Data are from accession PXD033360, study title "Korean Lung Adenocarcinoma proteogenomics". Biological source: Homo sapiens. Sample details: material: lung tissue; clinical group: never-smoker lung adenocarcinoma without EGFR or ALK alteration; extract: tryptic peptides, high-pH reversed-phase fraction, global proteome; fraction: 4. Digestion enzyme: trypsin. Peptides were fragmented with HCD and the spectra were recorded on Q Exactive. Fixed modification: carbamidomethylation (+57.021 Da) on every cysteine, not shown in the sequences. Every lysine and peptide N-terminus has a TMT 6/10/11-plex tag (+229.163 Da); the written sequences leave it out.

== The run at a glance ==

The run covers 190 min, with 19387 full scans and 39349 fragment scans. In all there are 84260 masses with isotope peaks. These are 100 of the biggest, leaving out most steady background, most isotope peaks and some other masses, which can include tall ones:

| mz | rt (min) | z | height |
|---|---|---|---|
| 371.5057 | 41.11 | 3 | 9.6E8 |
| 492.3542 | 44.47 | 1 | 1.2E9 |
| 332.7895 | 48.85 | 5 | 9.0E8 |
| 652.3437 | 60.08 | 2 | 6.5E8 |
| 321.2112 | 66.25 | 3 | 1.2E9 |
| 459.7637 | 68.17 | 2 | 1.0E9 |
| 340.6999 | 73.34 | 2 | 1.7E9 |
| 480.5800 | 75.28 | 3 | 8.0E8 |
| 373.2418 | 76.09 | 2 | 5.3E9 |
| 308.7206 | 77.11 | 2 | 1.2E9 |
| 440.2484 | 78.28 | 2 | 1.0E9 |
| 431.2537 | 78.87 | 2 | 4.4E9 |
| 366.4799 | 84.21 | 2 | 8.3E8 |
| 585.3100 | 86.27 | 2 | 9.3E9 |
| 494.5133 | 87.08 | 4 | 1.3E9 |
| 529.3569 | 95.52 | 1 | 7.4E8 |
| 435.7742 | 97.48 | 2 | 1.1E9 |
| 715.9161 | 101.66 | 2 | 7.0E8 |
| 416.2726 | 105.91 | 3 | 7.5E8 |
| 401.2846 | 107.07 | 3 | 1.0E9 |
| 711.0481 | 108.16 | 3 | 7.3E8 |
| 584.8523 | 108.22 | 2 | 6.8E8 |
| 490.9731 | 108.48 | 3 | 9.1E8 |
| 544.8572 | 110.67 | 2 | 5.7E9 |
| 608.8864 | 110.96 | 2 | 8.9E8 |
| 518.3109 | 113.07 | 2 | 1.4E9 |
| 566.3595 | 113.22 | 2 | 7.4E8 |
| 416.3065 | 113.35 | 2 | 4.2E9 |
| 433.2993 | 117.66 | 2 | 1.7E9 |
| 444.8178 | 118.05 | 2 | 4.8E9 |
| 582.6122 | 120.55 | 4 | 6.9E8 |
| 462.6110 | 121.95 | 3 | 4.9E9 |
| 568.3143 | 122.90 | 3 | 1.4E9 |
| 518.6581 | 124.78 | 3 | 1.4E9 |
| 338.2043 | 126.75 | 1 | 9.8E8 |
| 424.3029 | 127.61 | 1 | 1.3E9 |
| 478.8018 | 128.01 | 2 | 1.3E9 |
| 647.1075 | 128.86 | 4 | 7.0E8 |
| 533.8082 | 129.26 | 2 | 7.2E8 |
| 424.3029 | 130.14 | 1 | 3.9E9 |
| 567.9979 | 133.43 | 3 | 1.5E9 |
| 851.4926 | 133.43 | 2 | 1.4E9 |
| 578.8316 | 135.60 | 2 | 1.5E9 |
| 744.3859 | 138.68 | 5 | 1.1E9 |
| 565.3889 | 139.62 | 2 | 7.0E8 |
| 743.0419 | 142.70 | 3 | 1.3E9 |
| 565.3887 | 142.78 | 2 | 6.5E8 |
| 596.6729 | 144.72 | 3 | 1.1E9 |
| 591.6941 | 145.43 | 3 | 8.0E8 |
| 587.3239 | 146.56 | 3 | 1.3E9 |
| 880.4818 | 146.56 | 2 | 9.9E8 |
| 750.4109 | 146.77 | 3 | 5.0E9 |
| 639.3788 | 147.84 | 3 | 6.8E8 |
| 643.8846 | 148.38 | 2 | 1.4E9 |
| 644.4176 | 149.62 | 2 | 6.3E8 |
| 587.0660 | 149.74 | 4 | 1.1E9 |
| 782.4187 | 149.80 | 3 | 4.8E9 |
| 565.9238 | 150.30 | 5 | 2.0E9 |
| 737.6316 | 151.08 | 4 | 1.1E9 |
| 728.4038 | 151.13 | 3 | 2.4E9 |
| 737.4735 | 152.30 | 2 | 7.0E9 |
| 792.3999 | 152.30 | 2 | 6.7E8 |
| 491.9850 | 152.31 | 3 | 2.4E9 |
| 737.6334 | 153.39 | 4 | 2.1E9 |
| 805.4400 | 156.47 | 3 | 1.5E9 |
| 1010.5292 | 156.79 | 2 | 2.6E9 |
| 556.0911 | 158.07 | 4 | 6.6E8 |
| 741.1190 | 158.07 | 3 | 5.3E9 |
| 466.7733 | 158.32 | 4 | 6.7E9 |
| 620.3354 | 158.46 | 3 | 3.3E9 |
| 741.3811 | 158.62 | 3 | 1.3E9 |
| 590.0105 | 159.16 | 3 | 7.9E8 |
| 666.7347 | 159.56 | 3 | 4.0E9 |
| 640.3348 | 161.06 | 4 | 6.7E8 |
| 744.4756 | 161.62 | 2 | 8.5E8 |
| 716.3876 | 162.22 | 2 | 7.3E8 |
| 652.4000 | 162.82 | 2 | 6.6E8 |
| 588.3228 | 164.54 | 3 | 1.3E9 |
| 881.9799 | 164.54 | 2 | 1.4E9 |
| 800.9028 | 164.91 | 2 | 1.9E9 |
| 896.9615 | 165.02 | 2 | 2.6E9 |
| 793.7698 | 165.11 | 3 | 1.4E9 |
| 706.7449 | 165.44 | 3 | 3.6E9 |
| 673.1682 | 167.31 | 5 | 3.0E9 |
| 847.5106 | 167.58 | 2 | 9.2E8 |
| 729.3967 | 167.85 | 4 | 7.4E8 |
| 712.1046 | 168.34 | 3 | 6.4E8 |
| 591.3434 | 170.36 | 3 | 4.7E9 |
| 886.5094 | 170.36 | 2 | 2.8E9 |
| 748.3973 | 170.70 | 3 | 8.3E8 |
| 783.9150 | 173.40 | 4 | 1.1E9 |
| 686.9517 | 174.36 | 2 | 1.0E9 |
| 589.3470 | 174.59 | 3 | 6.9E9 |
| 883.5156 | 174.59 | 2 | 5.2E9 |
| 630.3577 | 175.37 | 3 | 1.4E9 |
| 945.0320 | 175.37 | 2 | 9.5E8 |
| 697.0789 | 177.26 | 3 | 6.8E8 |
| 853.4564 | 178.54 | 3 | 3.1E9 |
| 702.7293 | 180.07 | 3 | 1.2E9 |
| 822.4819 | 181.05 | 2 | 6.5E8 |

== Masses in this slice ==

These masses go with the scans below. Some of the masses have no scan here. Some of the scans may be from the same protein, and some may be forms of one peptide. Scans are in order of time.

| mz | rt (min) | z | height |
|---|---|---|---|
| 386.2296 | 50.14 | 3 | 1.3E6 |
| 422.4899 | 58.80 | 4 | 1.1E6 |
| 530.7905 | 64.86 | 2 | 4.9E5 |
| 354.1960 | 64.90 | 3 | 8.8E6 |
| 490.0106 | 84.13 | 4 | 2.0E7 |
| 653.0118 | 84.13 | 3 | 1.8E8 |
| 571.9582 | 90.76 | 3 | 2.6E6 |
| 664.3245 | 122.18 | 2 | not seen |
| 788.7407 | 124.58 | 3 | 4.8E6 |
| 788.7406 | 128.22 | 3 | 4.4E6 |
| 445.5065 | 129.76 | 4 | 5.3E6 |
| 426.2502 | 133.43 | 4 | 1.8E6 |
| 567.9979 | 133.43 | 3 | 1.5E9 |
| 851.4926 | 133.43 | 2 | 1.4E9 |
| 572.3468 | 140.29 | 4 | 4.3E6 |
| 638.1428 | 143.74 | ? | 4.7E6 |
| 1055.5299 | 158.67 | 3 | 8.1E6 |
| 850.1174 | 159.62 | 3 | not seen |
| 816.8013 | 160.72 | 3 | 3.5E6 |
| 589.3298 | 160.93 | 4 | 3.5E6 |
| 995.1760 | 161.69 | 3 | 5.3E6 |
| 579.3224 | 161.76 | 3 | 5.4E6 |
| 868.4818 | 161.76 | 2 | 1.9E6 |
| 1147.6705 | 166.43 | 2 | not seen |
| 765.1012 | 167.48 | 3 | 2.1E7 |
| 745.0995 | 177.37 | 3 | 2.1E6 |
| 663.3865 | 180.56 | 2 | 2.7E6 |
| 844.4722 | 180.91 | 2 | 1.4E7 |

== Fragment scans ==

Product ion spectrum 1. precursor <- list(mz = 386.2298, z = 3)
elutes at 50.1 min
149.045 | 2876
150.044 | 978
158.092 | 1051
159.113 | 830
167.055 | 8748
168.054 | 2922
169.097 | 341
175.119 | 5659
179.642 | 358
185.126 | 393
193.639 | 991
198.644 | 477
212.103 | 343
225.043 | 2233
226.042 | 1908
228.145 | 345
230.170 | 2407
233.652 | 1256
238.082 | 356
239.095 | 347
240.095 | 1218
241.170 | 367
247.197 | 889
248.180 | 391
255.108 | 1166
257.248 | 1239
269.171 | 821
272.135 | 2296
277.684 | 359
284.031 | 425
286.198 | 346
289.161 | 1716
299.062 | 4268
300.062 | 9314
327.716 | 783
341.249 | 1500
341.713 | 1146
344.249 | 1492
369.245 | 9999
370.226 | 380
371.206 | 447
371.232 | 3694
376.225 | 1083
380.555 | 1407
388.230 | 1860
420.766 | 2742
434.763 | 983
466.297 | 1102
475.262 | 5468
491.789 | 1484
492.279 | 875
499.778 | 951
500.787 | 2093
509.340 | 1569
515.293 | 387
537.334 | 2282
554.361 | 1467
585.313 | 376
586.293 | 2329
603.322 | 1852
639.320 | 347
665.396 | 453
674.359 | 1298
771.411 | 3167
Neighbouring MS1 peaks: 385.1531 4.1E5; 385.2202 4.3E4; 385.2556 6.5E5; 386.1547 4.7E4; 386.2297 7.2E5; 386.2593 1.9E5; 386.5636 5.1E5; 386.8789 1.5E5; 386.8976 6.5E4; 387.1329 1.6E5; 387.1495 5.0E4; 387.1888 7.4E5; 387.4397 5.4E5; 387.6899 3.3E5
Proposed peptide: RPAQSVNR
Probability correct: 0.99
Close rivals: none
Protein: THO complex subunit 4 (ALYREF, Q86V81)
Marked peaks:
158.092	y1-17
175.119	y1
193.639	b1^2
230.170	cleaved tag
233.652	b2-17^2
269.171	b3-17^2
272.135	y2-17
277.684	b3^2
289.161	y2
341.713	b4^2
371.206	y3-17
376.225	b5-18^2
380.555	precursor-17^3
388.230	y3
434.763	b6^2
466.297	b2-17
475.262	y4
491.789	b7^2
537.334	b3-17
554.361	b3
585.313	y5-18
586.293	y5-17
603.322	y5
665.396	b4-17
674.359	y6
771.411	y7

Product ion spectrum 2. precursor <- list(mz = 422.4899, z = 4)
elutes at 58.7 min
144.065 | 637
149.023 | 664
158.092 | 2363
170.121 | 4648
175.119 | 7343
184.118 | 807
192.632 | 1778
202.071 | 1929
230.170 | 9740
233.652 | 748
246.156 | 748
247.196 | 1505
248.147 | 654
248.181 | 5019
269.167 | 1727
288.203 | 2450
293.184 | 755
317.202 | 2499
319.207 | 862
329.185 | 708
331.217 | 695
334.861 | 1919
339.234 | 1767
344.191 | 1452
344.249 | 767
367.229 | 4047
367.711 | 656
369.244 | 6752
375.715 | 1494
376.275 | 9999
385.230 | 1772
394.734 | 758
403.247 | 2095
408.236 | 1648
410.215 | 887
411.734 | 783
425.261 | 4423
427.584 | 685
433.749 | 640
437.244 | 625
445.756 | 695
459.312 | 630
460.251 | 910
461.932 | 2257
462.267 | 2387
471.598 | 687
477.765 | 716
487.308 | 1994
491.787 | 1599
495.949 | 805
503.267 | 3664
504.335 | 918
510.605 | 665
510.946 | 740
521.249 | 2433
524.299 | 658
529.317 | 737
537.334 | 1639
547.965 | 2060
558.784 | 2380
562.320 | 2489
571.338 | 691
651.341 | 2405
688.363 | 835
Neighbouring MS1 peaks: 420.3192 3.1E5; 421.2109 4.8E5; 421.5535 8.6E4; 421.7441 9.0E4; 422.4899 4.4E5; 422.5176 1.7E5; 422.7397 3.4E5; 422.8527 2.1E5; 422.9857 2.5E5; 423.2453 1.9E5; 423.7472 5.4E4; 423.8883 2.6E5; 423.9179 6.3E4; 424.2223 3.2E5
Proposed peptide: RPAQSVNR(+28.03)GGMTR
Probability correct: 0.90
Close rivals: none
Protein: THO complex subunit 4 (ALYREF, Q86V81)
Marked peaks:
158.092	y1-17
175.119	y1
230.170	cleaved tag
233.652	b2-17^2
269.167	b3-17^2
344.191	y6-18^2
385.230	b5^2
410.215	y7^2
427.584	b10^3
491.787	b7^2
503.267	y9^2
521.249	y5
537.334	b3-17
558.784	y10-17^2
651.341	y12^2
688.363	y6-17

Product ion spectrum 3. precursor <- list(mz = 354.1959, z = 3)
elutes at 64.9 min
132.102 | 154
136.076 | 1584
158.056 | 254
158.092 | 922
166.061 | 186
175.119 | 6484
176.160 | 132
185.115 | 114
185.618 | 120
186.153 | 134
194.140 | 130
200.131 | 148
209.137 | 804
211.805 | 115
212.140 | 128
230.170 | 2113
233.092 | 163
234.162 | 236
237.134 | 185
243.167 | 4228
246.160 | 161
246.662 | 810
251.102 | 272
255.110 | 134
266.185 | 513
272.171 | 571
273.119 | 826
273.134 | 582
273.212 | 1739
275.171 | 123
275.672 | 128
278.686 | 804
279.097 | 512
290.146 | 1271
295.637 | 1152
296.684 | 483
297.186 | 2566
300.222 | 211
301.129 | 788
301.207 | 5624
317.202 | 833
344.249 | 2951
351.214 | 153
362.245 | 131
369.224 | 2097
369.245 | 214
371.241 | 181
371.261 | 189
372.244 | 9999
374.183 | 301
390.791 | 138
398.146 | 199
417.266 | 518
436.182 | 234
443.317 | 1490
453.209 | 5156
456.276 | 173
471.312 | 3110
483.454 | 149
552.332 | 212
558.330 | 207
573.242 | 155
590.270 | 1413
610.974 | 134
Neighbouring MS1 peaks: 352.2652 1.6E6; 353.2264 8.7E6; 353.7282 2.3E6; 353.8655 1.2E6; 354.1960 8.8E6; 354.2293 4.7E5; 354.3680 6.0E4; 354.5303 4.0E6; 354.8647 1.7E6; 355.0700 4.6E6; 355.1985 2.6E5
Proposed peptide: AAVHYDR
Probability correct: 0.99
Close rivals: none
Protein: THO complex subunit 4 (ALYREF, Q86V81)
Marked peaks:
136.076	Imm-Y
158.092	y1-17
175.119	y1
230.170	cleaved tag
237.134	int. VH
251.102	int. YD-28
273.119	y2-17
273.134	int. HY-28
273.212	a1
279.097	int. YD
290.146	y2
295.637	y4^2
301.129	int. HY
301.207	b1
344.249	a2
372.244	b2
436.182	y3-17
443.317	a3
453.209	y3
471.312	b3
573.242	y4-17
590.270	y4

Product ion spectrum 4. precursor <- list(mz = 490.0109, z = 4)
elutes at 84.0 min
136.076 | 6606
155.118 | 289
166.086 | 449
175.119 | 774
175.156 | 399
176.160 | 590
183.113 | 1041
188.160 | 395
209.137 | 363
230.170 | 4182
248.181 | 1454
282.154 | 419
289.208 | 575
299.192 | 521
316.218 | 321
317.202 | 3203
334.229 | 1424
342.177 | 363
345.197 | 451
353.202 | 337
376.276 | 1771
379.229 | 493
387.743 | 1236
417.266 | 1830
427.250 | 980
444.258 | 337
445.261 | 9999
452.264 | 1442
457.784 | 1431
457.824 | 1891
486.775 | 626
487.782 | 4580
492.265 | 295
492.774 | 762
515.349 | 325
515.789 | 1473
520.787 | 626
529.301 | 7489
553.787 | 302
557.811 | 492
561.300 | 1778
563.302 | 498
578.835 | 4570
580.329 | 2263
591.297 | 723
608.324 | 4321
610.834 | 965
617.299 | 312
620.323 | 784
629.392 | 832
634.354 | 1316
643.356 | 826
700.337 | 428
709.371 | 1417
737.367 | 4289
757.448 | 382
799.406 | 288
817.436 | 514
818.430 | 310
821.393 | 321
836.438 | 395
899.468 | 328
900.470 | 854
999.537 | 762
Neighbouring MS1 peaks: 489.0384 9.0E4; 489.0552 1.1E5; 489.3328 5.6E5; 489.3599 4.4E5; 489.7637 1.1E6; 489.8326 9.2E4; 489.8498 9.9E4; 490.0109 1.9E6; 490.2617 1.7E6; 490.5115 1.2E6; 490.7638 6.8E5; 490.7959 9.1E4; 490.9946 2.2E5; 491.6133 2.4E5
Proposed peptide: SQYEVM(+15.99)AEQNRK
Probability correct: 0.99
Close rivals: none
Protein: Keratin, type I cytoskeletal 19 (KRT19, P08727) (or a close relative)
Marked peaks:
136.076	Imm-Y
230.170	cleaved tag
289.208	a1
317.202	b1
376.276	y1
379.229	y4-17^2
387.743	y4^2
417.266	a2
427.250	b2-18
445.261	b2
452.264	y5^2
487.782	y6^2
515.349	y2-17
529.301	y7-64^2
561.300	y7^2
578.835	y8-64^2
580.329	a3
591.297	b3-17
608.324	b3
610.834	y8^2
629.392	y3-17
709.371	a4
737.367	b4
757.448	y4-17
818.430	b5-18
836.438	b5

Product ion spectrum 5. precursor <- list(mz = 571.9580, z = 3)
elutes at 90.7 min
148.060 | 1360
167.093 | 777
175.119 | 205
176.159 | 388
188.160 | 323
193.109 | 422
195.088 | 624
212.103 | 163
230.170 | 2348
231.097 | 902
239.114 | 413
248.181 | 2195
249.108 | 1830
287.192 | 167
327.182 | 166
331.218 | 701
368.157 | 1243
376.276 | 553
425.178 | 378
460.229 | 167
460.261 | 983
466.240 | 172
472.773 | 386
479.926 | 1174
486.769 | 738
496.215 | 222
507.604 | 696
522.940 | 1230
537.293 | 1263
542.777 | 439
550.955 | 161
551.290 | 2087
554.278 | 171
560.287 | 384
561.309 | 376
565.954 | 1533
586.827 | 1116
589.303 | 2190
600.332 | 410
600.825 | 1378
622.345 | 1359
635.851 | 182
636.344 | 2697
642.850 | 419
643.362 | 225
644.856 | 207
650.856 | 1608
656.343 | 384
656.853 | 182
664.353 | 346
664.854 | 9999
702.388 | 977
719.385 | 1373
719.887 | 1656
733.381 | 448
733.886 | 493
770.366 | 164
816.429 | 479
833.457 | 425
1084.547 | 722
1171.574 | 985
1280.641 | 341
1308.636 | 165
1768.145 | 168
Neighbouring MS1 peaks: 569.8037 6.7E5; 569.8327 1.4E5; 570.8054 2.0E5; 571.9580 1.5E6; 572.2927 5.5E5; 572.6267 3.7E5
Proposed peptide: TEELNREVAGHTE
Probability correct: 0.99
Close rivals: none
Protein: Keratin, type I cytoskeletal 19 (KRT19, P08727) (or a close relative)
Marked peaks:
148.060	y1
167.093	int. GH-28
195.088	int. GH
230.170	cleaved tag
231.097	y2-18
239.114	int. HT
249.108	y2
331.218	b1
368.157	y3-18
425.178	y4-18
460.261	b2
486.769	b6^2
496.215	y5-18
542.777	b7-17^2
551.290	b7^2
554.278	y10-18^2
561.309	a3
565.954	precursor-18^3
589.303	b3
600.825	b8^2
636.344	b9^2
656.343	b10-17^2
664.854	b10^2
702.388	b4
733.381	b11^2
733.886	b11^2+i
816.429	b5
1084.547	b7-17

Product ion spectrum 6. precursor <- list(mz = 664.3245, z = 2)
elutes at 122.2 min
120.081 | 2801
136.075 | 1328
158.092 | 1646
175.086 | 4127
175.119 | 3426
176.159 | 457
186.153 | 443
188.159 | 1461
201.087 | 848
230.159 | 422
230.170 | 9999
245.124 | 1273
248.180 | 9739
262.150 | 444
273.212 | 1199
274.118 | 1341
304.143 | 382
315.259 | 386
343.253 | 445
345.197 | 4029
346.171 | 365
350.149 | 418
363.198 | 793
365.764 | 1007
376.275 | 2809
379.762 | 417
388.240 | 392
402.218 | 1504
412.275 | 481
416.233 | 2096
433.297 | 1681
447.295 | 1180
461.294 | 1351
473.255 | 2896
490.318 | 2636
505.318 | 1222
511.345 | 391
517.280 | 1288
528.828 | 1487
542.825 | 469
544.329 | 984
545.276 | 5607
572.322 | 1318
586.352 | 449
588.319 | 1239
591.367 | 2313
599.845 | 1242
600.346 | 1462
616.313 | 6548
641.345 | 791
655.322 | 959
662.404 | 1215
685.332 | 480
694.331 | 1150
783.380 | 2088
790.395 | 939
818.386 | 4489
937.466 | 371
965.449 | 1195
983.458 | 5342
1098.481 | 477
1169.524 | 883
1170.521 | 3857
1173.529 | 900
Proposed peptide: DAEAW(+15.99)FTSR
Probability correct: 0.90
Close rivals: none
Protein: Keratin, type I cytoskeletal 19 (KRT19, P08727) (or a close relative)
Marked peaks:
120.081	Imm-F
158.092	y1-17
175.119	y1
230.170	cleaved tag
245.124	y2-17
262.150	y2
345.197	b1
346.171	y3-17
363.198	y3
388.240	a2
416.233	b2
517.280	a3
545.276	b3
588.319	a4
616.313	b4
655.322	precursor-18^2
694.331	y5-18
783.380	y6
790.395	a5
818.386	b5
937.466	a6
965.449	b6
983.458	y8

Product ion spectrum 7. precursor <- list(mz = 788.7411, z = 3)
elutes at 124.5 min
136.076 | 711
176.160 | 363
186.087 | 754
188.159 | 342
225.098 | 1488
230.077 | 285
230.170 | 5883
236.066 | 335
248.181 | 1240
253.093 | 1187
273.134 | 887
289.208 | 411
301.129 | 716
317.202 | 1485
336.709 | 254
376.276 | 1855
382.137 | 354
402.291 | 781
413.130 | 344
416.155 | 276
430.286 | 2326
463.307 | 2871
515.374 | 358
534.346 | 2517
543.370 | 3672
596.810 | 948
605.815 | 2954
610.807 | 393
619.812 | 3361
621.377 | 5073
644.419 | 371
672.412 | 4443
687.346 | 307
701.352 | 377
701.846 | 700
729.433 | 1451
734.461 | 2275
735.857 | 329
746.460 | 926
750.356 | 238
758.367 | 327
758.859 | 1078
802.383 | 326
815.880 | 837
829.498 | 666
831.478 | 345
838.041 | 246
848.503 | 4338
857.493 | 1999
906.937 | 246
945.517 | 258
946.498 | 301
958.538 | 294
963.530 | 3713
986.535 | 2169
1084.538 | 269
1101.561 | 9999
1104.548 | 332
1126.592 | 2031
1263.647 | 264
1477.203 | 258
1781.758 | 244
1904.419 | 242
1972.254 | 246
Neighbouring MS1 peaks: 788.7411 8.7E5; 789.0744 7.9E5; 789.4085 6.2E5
Proposed peptide: SLLEGQEDHYN(+0.98)NLSASK
Probability correct: 0.98
Close rivals: none
Protein: Keratin, type I cytoskeletal 19 (KRT19, P08727) (or a close relative)
Marked peaks:
136.076	Imm-Y
186.087	int. GQ
225.098	int. DH-28
230.077	int. N(+0.98)N
230.170	cleaved tag
253.093	int. DH
273.134	int. HY-28
289.208	a1
301.129	int. HY
317.202	b1
376.276	y1
382.137	int. EDH
402.291	a2
416.155	int. DHY
430.286	b2
463.307	y2
515.374	a3
534.346	y3
543.370	b3
610.807	b9-18^2
619.812	b9^2
621.377	y4
644.419	a4
672.412	b4
701.352	b10^2
729.433	b5
734.461	y5
758.859	b11^2
815.880	b12^2
829.498	a6
831.478	y6-17
848.503	y6
857.493	b6
906.937	b14-18^2
945.517	y7-18
946.498	y7-17
958.538	a7
963.530	y7
986.535	b7
1084.538	b8-17
1101.561	b8
1126.592	y8
1263.647	y9

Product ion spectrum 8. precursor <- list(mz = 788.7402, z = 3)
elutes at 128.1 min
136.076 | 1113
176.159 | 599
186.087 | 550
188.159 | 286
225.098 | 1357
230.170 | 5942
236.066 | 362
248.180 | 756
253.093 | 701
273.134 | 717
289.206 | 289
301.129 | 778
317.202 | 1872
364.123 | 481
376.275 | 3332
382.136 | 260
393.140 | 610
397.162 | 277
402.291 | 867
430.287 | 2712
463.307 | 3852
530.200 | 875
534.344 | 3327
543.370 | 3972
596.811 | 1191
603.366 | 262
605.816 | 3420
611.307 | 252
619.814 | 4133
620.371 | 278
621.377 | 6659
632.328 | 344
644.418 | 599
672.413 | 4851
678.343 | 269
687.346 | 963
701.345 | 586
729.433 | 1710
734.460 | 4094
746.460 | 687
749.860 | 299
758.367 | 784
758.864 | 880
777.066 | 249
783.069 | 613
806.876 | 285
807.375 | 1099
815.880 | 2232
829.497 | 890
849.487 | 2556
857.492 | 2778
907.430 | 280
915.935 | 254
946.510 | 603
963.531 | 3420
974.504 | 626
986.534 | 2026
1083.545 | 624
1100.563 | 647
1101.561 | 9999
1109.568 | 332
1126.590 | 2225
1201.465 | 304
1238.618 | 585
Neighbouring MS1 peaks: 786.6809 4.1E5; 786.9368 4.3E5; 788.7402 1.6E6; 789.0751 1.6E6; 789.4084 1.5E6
Same precursor as scan 7, but 4 min later. A modification may sit on another residue here, which would move the fragments between the two sites. Recurring here: scan 7's b12^2, y1, y2, y3, y4, y5, y7 and y8.
Proposed peptide: SLLEGQEDHYNN(+0.98)LSASK
Probability correct: 0.99
Close rivals: none
Protein: Keratin, type I cytoskeletal 19 (KRT19, P08727) (or a close relative)
Marked peaks:
136.076	Imm-Y
186.087	int. GQ
225.098	int. DH-28
230.170	cleaved tag
253.093	int. DH
273.134	int. HY-28
289.206	a1
301.129	int. HY
317.202	b1
364.123	int. EDH-18
376.275	y1
382.136	int. EDH
393.140	int. YNN(+0.98)
402.291	a2
430.287	b2
463.307	y2
530.200	int. DHYN
534.344	y3
543.370	b3
603.366	y4-18
611.307	b9-17^2
619.814	b9^2
621.377	y4
632.328	y9^2
644.418	a4
672.413	b4
701.345	b10^2
729.433	b5
734.460	y5
749.860	b11-17^2
758.367	b11^2
758.864	b11^2+i
783.069	precursor-17^3
806.876	b12-18^2
807.375	b12-17^2
815.880	b12^2
829.497	a6
849.487	y6
857.492	b6
907.430	b14-17^2
915.935	b14^2
946.510	y7-17
963.531	y7
986.534	b7
1083.545	b8-18
1101.561	b8
1109.568	y8-17
1126.590	y8
1238.618	b9

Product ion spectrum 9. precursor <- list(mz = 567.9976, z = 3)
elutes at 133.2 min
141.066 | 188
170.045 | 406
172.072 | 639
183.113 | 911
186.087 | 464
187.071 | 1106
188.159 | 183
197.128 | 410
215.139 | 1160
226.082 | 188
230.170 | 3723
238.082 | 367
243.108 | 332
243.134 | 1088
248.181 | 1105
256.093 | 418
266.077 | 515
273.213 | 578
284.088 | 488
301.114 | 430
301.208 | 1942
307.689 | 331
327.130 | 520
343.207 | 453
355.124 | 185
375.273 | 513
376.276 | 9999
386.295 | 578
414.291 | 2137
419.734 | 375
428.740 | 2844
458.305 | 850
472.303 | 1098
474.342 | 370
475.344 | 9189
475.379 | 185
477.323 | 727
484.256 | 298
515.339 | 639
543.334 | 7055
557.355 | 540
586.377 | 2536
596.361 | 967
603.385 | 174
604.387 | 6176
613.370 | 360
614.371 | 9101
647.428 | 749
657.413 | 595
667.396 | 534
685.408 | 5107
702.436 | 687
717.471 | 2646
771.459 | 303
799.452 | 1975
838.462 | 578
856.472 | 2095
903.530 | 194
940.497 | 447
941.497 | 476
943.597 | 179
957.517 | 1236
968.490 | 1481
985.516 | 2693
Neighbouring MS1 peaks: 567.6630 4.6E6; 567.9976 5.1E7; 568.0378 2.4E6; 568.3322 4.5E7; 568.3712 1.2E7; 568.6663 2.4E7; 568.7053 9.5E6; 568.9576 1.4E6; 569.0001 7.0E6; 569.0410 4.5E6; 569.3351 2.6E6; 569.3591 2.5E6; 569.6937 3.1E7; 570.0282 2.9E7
Proposed peptide: ALEAANGELEVK
Probability correct: 0.99
Close rivals: none
Protein: Keratin, type I cytoskeletal 19 (KRT19, P08727) (or a close relative)
Marked peaks:
172.072	int. NG
186.087	int. AN
187.071	int. GE
215.139	int. LE-28
230.170	cleaved tag
243.108	int. ANG
243.134	int. LE
273.213	a1
301.114	int. NGE
301.208	b1
376.276	y1
386.295	a2
414.291	b2
475.344	y2
515.339	a3
543.334	b3
586.377	y3-18
596.361	b4-18
604.387	y3
614.371	b4
657.413	a5
667.396	b5-18
685.408	b5
717.471	y4
771.459	a6
799.452	b6
838.462	b7-18
856.472	b7
903.530	y6
957.517	a8
968.490	b8-17
985.516	b8

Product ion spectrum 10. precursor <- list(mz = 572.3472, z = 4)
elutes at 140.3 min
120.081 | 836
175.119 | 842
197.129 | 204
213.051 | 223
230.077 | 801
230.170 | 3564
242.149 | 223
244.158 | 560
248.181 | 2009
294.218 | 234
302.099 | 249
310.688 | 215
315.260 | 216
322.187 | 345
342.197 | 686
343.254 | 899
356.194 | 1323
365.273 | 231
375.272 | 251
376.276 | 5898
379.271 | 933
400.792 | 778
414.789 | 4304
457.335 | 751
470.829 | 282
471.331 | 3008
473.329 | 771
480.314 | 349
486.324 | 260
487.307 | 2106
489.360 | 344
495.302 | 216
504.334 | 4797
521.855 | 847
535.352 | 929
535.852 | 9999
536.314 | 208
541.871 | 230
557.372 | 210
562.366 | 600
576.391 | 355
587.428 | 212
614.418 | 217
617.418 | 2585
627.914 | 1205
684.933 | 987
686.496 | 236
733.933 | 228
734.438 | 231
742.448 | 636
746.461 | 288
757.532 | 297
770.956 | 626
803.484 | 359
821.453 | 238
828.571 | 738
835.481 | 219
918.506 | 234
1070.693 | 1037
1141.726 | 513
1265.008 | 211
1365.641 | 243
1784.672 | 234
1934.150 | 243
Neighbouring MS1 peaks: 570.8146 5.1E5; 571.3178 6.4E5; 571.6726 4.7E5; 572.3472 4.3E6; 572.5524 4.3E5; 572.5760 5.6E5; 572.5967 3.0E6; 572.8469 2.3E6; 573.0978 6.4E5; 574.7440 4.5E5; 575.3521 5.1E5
Proposed peptide: KVAAIEALNDGELQK
Probability correct: 0.99
Close rivals: none
Protein: Hsc70-interacting protein (ST13, P50502) (or a close relative)
Marked peaks:
230.077	int. ND
230.170	cleaved tag
242.149	int. LQ
244.158	y2-17^2
294.218	b1^2
302.099	int. DGE
376.276	y1
379.271	b3^2
414.789	b4^2
471.331	b5^2
486.324	y2-18
487.307	y2-17
504.334	y2
535.852	b6^2
562.366	b7-18^2
587.428	b1
617.418	y3
627.914	b8^2
684.933	b9^2
686.496	b2
733.933	b10-17^2
734.438	b10-17^2+i
742.448	b10^2
746.461	y4
757.532	b3
770.956	b11^2
803.484	y5
828.571	b4
835.481	b12^2
918.506	y6
1070.693	b6
1141.726	b7

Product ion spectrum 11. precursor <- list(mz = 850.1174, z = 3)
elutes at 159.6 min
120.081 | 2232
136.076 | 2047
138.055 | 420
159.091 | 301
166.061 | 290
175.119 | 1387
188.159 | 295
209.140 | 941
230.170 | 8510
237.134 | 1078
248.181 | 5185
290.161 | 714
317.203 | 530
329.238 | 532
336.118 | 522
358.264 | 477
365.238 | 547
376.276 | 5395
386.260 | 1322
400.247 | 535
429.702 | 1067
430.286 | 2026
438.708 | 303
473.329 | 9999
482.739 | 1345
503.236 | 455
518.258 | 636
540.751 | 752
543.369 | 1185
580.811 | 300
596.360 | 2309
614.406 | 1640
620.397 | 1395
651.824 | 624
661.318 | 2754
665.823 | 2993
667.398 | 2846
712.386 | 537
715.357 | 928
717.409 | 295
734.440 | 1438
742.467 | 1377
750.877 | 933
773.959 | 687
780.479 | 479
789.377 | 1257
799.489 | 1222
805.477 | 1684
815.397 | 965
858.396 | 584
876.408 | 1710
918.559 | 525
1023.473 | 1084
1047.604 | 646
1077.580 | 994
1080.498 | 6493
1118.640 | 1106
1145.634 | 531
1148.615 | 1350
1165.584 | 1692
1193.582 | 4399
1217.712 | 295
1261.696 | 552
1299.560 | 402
Proposed peptide: GVCDQSFGIHVAELANFPK isolated at M+1
Probability correct: 0.99
Close rivals: none
Protein: DNA mismatch repair protein Msh2 (MSH2, P43246)
Marked peaks:
120.081	Imm-F
209.140	int. HV-28
230.170	cleaved tag
237.134	int. HV
358.264	a2
376.276	y1
386.260	b2
473.329	y2
620.397	y3
661.318	b4
665.823	b10^2
715.357	b11^2
717.409	y4-17
734.440	y4
750.877	b12^2
789.377	b5
805.477	y5
815.397	b13^2
858.396	b6-18
876.408	b6
918.559	y6
1023.473	b7
1047.604	y7
1080.498	b8
1118.640	y8
1165.584	a9
1193.582	b9
1217.712	y9

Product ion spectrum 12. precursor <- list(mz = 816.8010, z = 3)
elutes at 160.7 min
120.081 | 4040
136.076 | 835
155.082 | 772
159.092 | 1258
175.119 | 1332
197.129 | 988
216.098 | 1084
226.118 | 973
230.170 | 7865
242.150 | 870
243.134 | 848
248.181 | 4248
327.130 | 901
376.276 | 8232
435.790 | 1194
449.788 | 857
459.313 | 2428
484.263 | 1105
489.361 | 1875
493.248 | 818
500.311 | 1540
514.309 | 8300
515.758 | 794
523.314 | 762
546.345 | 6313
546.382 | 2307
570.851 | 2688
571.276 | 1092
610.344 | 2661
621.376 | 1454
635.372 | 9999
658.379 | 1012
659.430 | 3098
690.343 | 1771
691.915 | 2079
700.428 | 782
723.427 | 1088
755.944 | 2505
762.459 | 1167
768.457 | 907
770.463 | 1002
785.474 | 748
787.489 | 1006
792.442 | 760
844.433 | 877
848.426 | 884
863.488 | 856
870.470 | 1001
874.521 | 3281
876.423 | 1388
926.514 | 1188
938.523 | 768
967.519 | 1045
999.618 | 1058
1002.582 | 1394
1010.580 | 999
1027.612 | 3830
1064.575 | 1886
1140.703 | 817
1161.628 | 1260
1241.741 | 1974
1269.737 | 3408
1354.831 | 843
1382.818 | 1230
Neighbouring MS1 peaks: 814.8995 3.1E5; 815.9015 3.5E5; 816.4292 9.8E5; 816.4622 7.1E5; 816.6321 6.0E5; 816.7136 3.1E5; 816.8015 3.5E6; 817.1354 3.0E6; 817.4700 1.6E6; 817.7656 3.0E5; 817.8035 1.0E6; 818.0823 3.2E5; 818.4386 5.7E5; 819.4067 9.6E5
Proposed peptide: RTLQGLEIELQSQLSM(+15.99)K
Probability correct: 0.60
Close rivals: RTIQGLEIELQSQLSM(+15.99)K - 0.40
Protein: Keratin, type I cytoskeletal 19 (KRT19, P08727) (or a close relative)
Marked peaks (first sequence):
216.098	int. QS
230.170	cleaved tag
242.150	int. LQ
243.134	int. LE
376.276	y1
449.788	b6^2
459.313	y2-64
514.309	b7^2
523.314	y2
546.345	y3-64
570.851	b8^2
610.344	y3
635.372	b9^2
659.430	y4-64
691.915	b10^2
723.427	y4
755.944	b11^2
768.457	b5-17
787.489	y5-64
863.488	b13^2
874.521	y6-64
938.523	y6
999.618	a7
1002.582	y7-64
1010.580	b7-17
1027.612	b7
1140.703	b8
1241.741	a9
1269.737	b9
1354.831	a10
1382.818	b10

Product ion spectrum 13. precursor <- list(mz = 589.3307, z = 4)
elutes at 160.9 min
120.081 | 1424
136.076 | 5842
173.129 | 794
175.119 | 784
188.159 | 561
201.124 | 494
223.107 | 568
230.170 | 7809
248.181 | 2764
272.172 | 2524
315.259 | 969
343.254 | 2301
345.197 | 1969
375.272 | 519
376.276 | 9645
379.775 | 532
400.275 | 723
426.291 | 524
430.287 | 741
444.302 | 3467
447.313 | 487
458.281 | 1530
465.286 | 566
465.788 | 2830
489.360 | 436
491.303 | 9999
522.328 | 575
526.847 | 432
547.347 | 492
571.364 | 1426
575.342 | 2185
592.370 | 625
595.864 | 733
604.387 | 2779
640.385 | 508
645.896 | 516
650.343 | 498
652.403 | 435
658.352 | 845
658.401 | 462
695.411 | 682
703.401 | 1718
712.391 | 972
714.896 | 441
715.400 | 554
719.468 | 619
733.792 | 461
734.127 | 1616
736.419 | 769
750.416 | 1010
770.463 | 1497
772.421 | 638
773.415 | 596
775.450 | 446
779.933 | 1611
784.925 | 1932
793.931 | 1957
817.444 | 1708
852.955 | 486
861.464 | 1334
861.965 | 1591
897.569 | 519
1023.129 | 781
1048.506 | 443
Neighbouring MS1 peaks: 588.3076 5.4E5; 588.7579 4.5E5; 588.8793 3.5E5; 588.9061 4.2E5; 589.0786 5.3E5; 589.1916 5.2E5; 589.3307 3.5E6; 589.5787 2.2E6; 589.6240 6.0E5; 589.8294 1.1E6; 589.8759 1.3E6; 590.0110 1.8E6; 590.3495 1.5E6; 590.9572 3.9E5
Proposed peptide: LTMQNLNDRLASYLDK isolated at M+1
Probability correct: 0.80
Close rivals: ITMQNLNDRLASYLDK isolated at M+1 - 0.15
Protein: Keratin, type I cytoskeletal 19 (KRT19, P08727) (or a close relative)
Marked peaks (first sequence):
136.076	Imm-Y
230.170	cleaved tag
315.259	a1
343.254	b1
376.276	y1
426.291	b2-18
444.302	b2
491.303	y2
547.347	a3
575.342	b3
604.387	y3
658.352	b9^2
703.401	b4
712.391	y10^2
714.896	b10^2
715.400	b10^2+i
750.416	b11^2
784.925	b12-18^2
793.931	b12^2
817.444	b5

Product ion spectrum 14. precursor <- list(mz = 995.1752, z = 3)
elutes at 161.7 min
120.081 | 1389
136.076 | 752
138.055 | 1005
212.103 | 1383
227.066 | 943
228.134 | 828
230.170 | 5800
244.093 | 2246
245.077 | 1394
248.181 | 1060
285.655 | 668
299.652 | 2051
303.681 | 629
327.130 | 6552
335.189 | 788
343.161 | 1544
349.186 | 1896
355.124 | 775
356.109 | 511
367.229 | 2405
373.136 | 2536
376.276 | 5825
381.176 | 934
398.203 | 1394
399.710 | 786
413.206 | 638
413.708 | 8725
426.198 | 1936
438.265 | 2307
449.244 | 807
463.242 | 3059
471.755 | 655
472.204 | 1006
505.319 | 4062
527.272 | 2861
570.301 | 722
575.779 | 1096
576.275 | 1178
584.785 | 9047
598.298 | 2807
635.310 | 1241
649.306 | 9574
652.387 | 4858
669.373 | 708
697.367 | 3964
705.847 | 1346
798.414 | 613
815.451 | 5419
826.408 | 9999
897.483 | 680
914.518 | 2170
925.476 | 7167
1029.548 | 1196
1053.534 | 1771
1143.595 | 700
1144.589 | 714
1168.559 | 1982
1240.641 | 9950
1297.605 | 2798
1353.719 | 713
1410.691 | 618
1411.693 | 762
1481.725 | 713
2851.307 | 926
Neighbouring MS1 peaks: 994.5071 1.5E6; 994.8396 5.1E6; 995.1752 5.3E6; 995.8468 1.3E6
Proposed peptide: HACVEVQDEIAFIPNDVYFEK isolated at M+2
Probability correct: 0.99
Close rivals: none
Protein: DNA mismatch repair protein Msh2 (MSH2, P43246)
Marked peaks:
120.081	Imm-F
136.076	Imm-Y
212.103	int. PN
227.066	int. DE-18
228.134	int. VQ
230.170	cleaved tag
244.093	int. QD
245.077	int. DE
299.652	b3^2
327.130	int. PND
343.161	int. VQD
349.186	b4^2
355.124	int. QDE-18
367.229	b1
373.136	int. QDE
376.276	y1
413.708	b5^2
426.198	int. PNDV
438.265	b2
463.242	b6^2
472.204	int. EVQD
505.319	y2
527.272	b7^2
570.301	a3
575.779	b8-18^2
576.275	b8-17^2
584.785	b8^2
598.298	b3
649.306	b9^2
652.387	y3
669.373	a4
697.367	b4
705.847	b10^2
798.414	a5
815.451	y4
826.408	b5
897.483	a6
914.518	y5
925.476	b6
1029.548	y6
1053.534	b7
1143.595	y7
1144.589	y7+i
1168.559	b8
1240.641	y8
1297.605	b9
1353.719	y9
1410.691	b10
1411.693	b10+i
1481.725	b11

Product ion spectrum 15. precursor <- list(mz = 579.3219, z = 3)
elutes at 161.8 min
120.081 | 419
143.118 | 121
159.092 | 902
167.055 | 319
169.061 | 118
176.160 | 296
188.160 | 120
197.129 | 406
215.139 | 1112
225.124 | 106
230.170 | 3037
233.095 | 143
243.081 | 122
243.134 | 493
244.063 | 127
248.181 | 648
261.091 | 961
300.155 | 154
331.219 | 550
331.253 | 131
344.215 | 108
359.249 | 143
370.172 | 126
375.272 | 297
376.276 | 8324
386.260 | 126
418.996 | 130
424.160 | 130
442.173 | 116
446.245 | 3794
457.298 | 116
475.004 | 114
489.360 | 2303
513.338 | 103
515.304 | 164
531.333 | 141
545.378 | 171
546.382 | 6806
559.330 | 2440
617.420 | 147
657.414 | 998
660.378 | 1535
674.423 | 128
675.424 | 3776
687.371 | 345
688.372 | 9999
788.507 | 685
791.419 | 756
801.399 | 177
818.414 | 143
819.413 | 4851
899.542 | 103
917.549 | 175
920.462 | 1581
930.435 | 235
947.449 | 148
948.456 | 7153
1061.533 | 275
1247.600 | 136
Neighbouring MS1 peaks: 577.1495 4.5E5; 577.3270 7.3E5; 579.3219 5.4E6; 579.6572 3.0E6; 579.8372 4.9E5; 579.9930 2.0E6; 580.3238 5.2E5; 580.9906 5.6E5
Proposed peptide: TDLEMQ(+0.98)IEGLK
Probability correct: 0.99
Close rivals: none
Protein: Keratin, type I cytoskeletal 19 (KRT19, P08727) (or a close relative)
Marked peaks:
215.139	int. LE-28
225.124	int. LE-18
230.170	cleaved tag
233.095	int. EM-28
243.081	int. EM-18
243.134	int. LE
261.091	int. EM
300.155	int. IEG
331.219	b1
359.249	y1-17
376.276	y1
446.245	b2
489.360	y2
531.333	a3
546.382	y3
559.330	b3
657.414	y4-18
660.378	a4
675.424	y4
688.372	b4
788.507	y5
791.419	a5
801.399	b5-18
819.413	b5
899.542	y6-18
917.549	y6
920.462	a6
948.456	b6
1061.533	b7
1247.600	b9

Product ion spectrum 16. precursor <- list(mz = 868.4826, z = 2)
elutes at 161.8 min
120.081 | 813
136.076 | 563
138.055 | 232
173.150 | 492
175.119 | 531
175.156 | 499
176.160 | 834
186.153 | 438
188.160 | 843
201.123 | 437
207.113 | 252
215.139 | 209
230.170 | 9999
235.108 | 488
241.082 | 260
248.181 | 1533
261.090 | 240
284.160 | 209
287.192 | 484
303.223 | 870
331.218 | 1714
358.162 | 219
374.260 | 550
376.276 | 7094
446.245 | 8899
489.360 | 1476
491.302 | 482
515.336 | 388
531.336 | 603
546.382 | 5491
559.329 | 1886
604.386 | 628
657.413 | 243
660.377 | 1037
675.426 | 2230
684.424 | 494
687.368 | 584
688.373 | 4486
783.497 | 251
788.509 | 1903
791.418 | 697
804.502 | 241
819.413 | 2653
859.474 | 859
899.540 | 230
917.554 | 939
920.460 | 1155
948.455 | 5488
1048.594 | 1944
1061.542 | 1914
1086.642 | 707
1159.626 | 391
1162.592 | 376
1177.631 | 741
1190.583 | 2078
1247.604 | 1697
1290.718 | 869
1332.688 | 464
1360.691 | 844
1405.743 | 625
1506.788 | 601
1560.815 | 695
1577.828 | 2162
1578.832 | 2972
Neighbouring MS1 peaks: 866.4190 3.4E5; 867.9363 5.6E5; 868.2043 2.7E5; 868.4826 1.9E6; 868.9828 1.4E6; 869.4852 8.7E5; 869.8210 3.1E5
The same neutral mass as scan 15, in a different charge state and at about the same time. The peaks in common include scan 15's b7, b9, y1, y2, y3, y4, y5 and y6.
Proposed peptide: TDLEMQ(+0.98)IEGLK
Probability correct: 0.99
Close rivals: none
Protein: Keratin, type I cytoskeletal 19 (KRT19, P08727) (or a close relative)
Marked peaks:
230.170	cleaved tag
261.090	int. EM
303.223	a1
331.218	b1
358.162	int. DLE
376.276	y1
446.245	b2
489.360	y2
531.336	a3
546.382	y3
559.329	b3
657.413	y4-18
660.377	a4
675.426	y4
688.373	b4
788.509	y5
791.418	a5
819.413	b5
859.474	precursor-18^2
899.540	y6-18
917.554	y6
920.460	a6
948.455	b6
1048.594	y7
1061.542	b7
1159.626	y8-18
1162.592	a8
1177.631	y8
1190.583	b8
1247.604	b9
1290.718	y9
1332.688	a10
1360.691	b10
1405.743	y10

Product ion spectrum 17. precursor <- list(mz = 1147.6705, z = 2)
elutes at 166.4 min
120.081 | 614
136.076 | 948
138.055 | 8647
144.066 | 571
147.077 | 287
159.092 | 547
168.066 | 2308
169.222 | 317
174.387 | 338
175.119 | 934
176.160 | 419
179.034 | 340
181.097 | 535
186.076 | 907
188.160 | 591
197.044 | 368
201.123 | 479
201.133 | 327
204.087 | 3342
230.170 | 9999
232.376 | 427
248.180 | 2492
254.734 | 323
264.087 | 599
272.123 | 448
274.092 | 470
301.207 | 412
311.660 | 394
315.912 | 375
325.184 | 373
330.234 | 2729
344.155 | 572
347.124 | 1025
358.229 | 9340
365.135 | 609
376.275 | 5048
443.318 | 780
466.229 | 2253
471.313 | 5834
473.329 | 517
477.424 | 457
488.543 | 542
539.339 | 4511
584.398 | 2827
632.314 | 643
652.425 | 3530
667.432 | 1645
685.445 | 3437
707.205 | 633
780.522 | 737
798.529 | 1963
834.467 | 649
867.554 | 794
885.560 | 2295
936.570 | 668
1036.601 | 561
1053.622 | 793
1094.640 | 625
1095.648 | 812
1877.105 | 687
Proposed peptide: QILTLSWQGTGQVIYK isolated at M+1
Probability correct: 0.99
Close rivals: none
Protein: Olfactomedin-like protein 1 (OLFML1, Q6UWY5)
Marked peaks:
136.076	Imm-Y
159.092	Imm-W
201.123	int. LS
230.170	cleaved tag
330.234	a1
344.155	int. QGTG
358.229	b1
376.275	y1
443.318	a2
471.313	b2
539.339	y2
584.398	b3
652.425	y3
667.432	b4-18
685.445	b4
780.522	b5-18
798.529	b5
867.554	b6-18
885.560	b6
936.570	y6
1053.622	b7-18
1094.640	y8
1095.648	y8+i

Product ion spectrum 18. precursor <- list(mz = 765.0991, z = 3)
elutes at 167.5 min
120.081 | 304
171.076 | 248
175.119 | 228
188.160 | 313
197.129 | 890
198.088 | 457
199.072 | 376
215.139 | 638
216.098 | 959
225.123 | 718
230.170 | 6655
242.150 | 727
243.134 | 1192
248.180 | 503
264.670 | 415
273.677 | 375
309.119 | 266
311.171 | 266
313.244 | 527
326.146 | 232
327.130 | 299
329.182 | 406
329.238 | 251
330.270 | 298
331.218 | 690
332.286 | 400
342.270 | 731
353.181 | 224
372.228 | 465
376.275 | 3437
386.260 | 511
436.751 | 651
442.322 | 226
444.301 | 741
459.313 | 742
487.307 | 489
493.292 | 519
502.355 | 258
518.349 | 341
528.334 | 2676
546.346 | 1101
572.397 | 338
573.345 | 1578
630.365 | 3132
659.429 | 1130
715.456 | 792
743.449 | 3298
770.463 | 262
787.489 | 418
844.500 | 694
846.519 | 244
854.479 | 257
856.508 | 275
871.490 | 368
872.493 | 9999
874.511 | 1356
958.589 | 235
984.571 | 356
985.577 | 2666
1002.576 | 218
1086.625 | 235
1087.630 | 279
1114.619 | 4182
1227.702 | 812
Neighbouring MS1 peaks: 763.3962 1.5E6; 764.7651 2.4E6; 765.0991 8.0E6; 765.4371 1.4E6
Proposed peptide: TLQ(+0.98)GLEIELQSQLSM(+15.99)K
Probability correct: 0.80
Close rivals: TIQ(+0.98)GLEIELQSQLSM(+15.99)K - 0.15
Protein: Keratin, type I cytoskeletal 19 (KRT19, P08727) (or a close relative)
Marked peaks (first sequence):
198.088	int. QS-18
215.139	int. LQ(+0.98)-28
216.098	int. QS
230.170	cleaved tag
242.150	int. LQ
243.134	int. LQ(+0.98)
311.171	int. LQS-18
329.182	int. LQS
331.218	b1
376.275	y1
444.301	b2
459.313	y2-64
546.346	y3-64
573.345	b3
630.365	b4
659.429	y4-64
715.456	a5
743.449	b5
787.489	y5-64
844.500	a6
854.479	b6-18
872.493	b6
985.577	b7
1002.576	y7-64
1086.625	a8
1087.630	a8+i
1114.619	b8
1227.702	b9

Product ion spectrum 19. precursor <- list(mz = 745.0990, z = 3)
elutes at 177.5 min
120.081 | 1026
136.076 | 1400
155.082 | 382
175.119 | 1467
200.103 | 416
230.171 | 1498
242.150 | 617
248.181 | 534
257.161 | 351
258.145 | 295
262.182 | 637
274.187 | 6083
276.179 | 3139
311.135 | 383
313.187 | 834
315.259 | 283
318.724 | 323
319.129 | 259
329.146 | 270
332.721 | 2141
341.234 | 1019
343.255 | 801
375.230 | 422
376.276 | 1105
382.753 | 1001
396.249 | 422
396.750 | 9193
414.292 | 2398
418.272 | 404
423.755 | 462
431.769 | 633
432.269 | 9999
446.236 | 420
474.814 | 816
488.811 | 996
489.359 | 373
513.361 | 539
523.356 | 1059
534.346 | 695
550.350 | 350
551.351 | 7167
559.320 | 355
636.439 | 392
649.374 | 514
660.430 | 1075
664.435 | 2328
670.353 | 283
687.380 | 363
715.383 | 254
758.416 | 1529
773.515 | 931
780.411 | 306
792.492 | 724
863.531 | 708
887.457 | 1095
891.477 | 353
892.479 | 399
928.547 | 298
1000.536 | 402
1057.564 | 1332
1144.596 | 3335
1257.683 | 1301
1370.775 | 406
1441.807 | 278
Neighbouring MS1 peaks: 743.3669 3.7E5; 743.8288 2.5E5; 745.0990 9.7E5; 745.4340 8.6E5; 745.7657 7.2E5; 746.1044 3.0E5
Proposed peptide: LAHIQALISGIEAQLGDVR
Probability correct: 0.99
Close rivals: none
Protein: Keratin, type I cytoskeletal 19 (KRT19, P08727) (or a close relative)
Marked peaks:
175.119	y1
200.103	int. QA
230.171	cleaved tag
242.150	int. IQ
257.161	y2-17
258.145	int. ISG
274.187	y2
276.179	b3^2
311.135	int. EAQ-18
313.187	int. IQA
315.259	a1
329.146	int. EAQ
332.721	b4^2
343.255	b1
396.750	b5^2
414.292	b2
423.755	b6-17^2
432.269	b6^2
446.236	y4
488.811	b7^2
523.356	a3
551.351	b3
559.320	y5
636.439	a4
664.435	b4
670.353	y6-17
687.380	y6
758.416	y7
792.492	b5
863.531	b6
887.457	y8
1000.536	y9
1057.564	y10
1144.596	y11
1257.683	y12
1370.775	y13
1441.807	y14

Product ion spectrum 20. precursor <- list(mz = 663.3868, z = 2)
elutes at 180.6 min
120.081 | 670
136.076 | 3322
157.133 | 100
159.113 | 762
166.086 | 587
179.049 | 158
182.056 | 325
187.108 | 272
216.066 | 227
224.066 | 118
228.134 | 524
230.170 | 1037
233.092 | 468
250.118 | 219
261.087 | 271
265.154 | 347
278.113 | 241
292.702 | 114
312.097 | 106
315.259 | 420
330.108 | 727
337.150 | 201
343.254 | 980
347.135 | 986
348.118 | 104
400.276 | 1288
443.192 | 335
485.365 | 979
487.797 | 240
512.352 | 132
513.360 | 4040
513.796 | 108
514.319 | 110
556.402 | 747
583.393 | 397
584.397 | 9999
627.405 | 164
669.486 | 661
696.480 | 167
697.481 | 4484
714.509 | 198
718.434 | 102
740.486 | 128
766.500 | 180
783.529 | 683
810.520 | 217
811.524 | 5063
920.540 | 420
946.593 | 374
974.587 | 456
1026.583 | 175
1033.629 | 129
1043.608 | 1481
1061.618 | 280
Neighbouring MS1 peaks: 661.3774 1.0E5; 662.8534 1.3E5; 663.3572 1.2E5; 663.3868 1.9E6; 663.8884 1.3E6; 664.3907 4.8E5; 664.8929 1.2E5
Proposed peptide: LGLALNYSVF
Probability correct: 0.99
Close rivals: none
Protein: 14-3-3 protein gamma (YWHAG, P61981)
Marked peaks:
120.081	Imm-F
136.076	Imm-Y
159.113	int. SV-28
166.086	y1
187.108	int. SV
228.134	int. LN
230.170	cleaved tag
250.118	int. NY-28
265.154	y2
278.113	int. NY
315.259	a1
343.254	b1
400.276	b2
485.365	a3
513.360	b3
556.402	a4
584.397	b4
669.486	a5
697.481	b5
783.529	a6
811.524	b6
946.593	a7
974.587	b7
1033.629	a8
1043.608	b8-18
1061.618	b8

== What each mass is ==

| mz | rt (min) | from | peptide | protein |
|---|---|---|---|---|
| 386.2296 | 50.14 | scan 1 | RPAQSVNR | ALYREF |
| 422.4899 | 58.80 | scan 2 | RPAQSVNR(+28.03)GGMTR | ALYREF |
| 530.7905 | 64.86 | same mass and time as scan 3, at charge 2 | AAVHYDR | ALYREF |
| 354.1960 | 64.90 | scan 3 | AAVHYDR | ALYREF |
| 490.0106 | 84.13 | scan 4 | SQYEVM(+15.99)AEQNRK | KRT19 (or a close relative) |
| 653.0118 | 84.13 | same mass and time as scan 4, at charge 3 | SQYEVM(+15.99)AEQNRK | KRT19 (or a close relative) |
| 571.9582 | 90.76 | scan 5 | TEELNREVAGHTE | KRT19 (or a close relative) |
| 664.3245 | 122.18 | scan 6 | DAEAW(+15.99)FTSR | KRT19 (or a close relative) |
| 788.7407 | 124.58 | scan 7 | SLLEGQEDHYN(+0.98)NLSASK | KRT19 (or a close relative) |
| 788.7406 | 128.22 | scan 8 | SLLEGQEDHYNN(+0.98)LSASK | KRT19 (or a close relative) |
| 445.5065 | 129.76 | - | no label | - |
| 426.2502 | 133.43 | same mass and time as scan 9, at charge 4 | ALEAANGELEVK | KRT19 (or a close relative) |
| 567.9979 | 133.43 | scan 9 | ALEAANGELEVK | KRT19 (or a close relative) |
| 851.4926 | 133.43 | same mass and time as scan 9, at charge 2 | ALEAANGELEVK | KRT19 (or a close relative) |
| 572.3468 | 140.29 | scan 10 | KVAAIEALNDGELQK | ST13 (or a close relative) |
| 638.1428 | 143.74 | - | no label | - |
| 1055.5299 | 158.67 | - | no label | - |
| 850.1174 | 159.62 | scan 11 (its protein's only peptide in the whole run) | GVCDQSFGIHVAELANFPK isolated at M+1 | MSH2 (rests on one peptide) |
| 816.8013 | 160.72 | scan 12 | RTLQGLEIELQSQLSM(+15.99)K (I or L uncertain) | KRT19 (or a close relative) |
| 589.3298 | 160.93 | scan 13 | LTMQNLNDRLASYLDK isolated at M+1 (I or L uncertain) | KRT19 (or a close relative) |
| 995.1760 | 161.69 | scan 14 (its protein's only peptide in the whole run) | HACVEVQDEIAFIPNDVYFEK isolated at M+2 | MSH2 (rests on one peptide) |
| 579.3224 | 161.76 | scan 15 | TDLEMQ(+0.98)IEGLK | KRT19 (or a close relative) |
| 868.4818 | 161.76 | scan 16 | TDLEMQ(+0.98)IEGLK | KRT19 (or a close relative) |
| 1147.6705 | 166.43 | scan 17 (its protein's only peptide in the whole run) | QILTLSWQGTGQVIYK isolated at M+1 | OLFML1 (rests on one peptide) |
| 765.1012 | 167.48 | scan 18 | TLQ(+0.98)GLEIELQSQLSM(+15.99)K (I or L uncertain) | KRT19 (or a close relative) |
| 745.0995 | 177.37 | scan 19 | LAHIQALISGIEAQLGDVR | KRT19 (or a close relative) |
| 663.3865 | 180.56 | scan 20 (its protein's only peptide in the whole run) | LGLALNYSVF | YWHAG (rests on one peptide) |
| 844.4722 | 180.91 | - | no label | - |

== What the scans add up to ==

- Scans 1, 2 and 3: 3 peptides of THO complex subunit 4 (ALYREF, Q86V81). These scans cover residues 135-141 and 190-202 of its 257 residues.
- Scans 4, 5, 6, 7, 8, 9, 12, 13, 15, 16, 18 and 19: 10 peptides of Keratin, type I cytoskeletal 19 (KRT19, P08727). These scans cover residues 82-97, 100-111, 198-208, 254-287, 301-317, 335-353 and 382-398 of its 400 residues. 4 of the peptides could also come from a close relative.
- Scans 11 and 14: 2 peptides of DNA mismatch repair protein Msh2 (MSH2, P43246). These scans cover residues 639-659 and 820-838 of its 934 residues.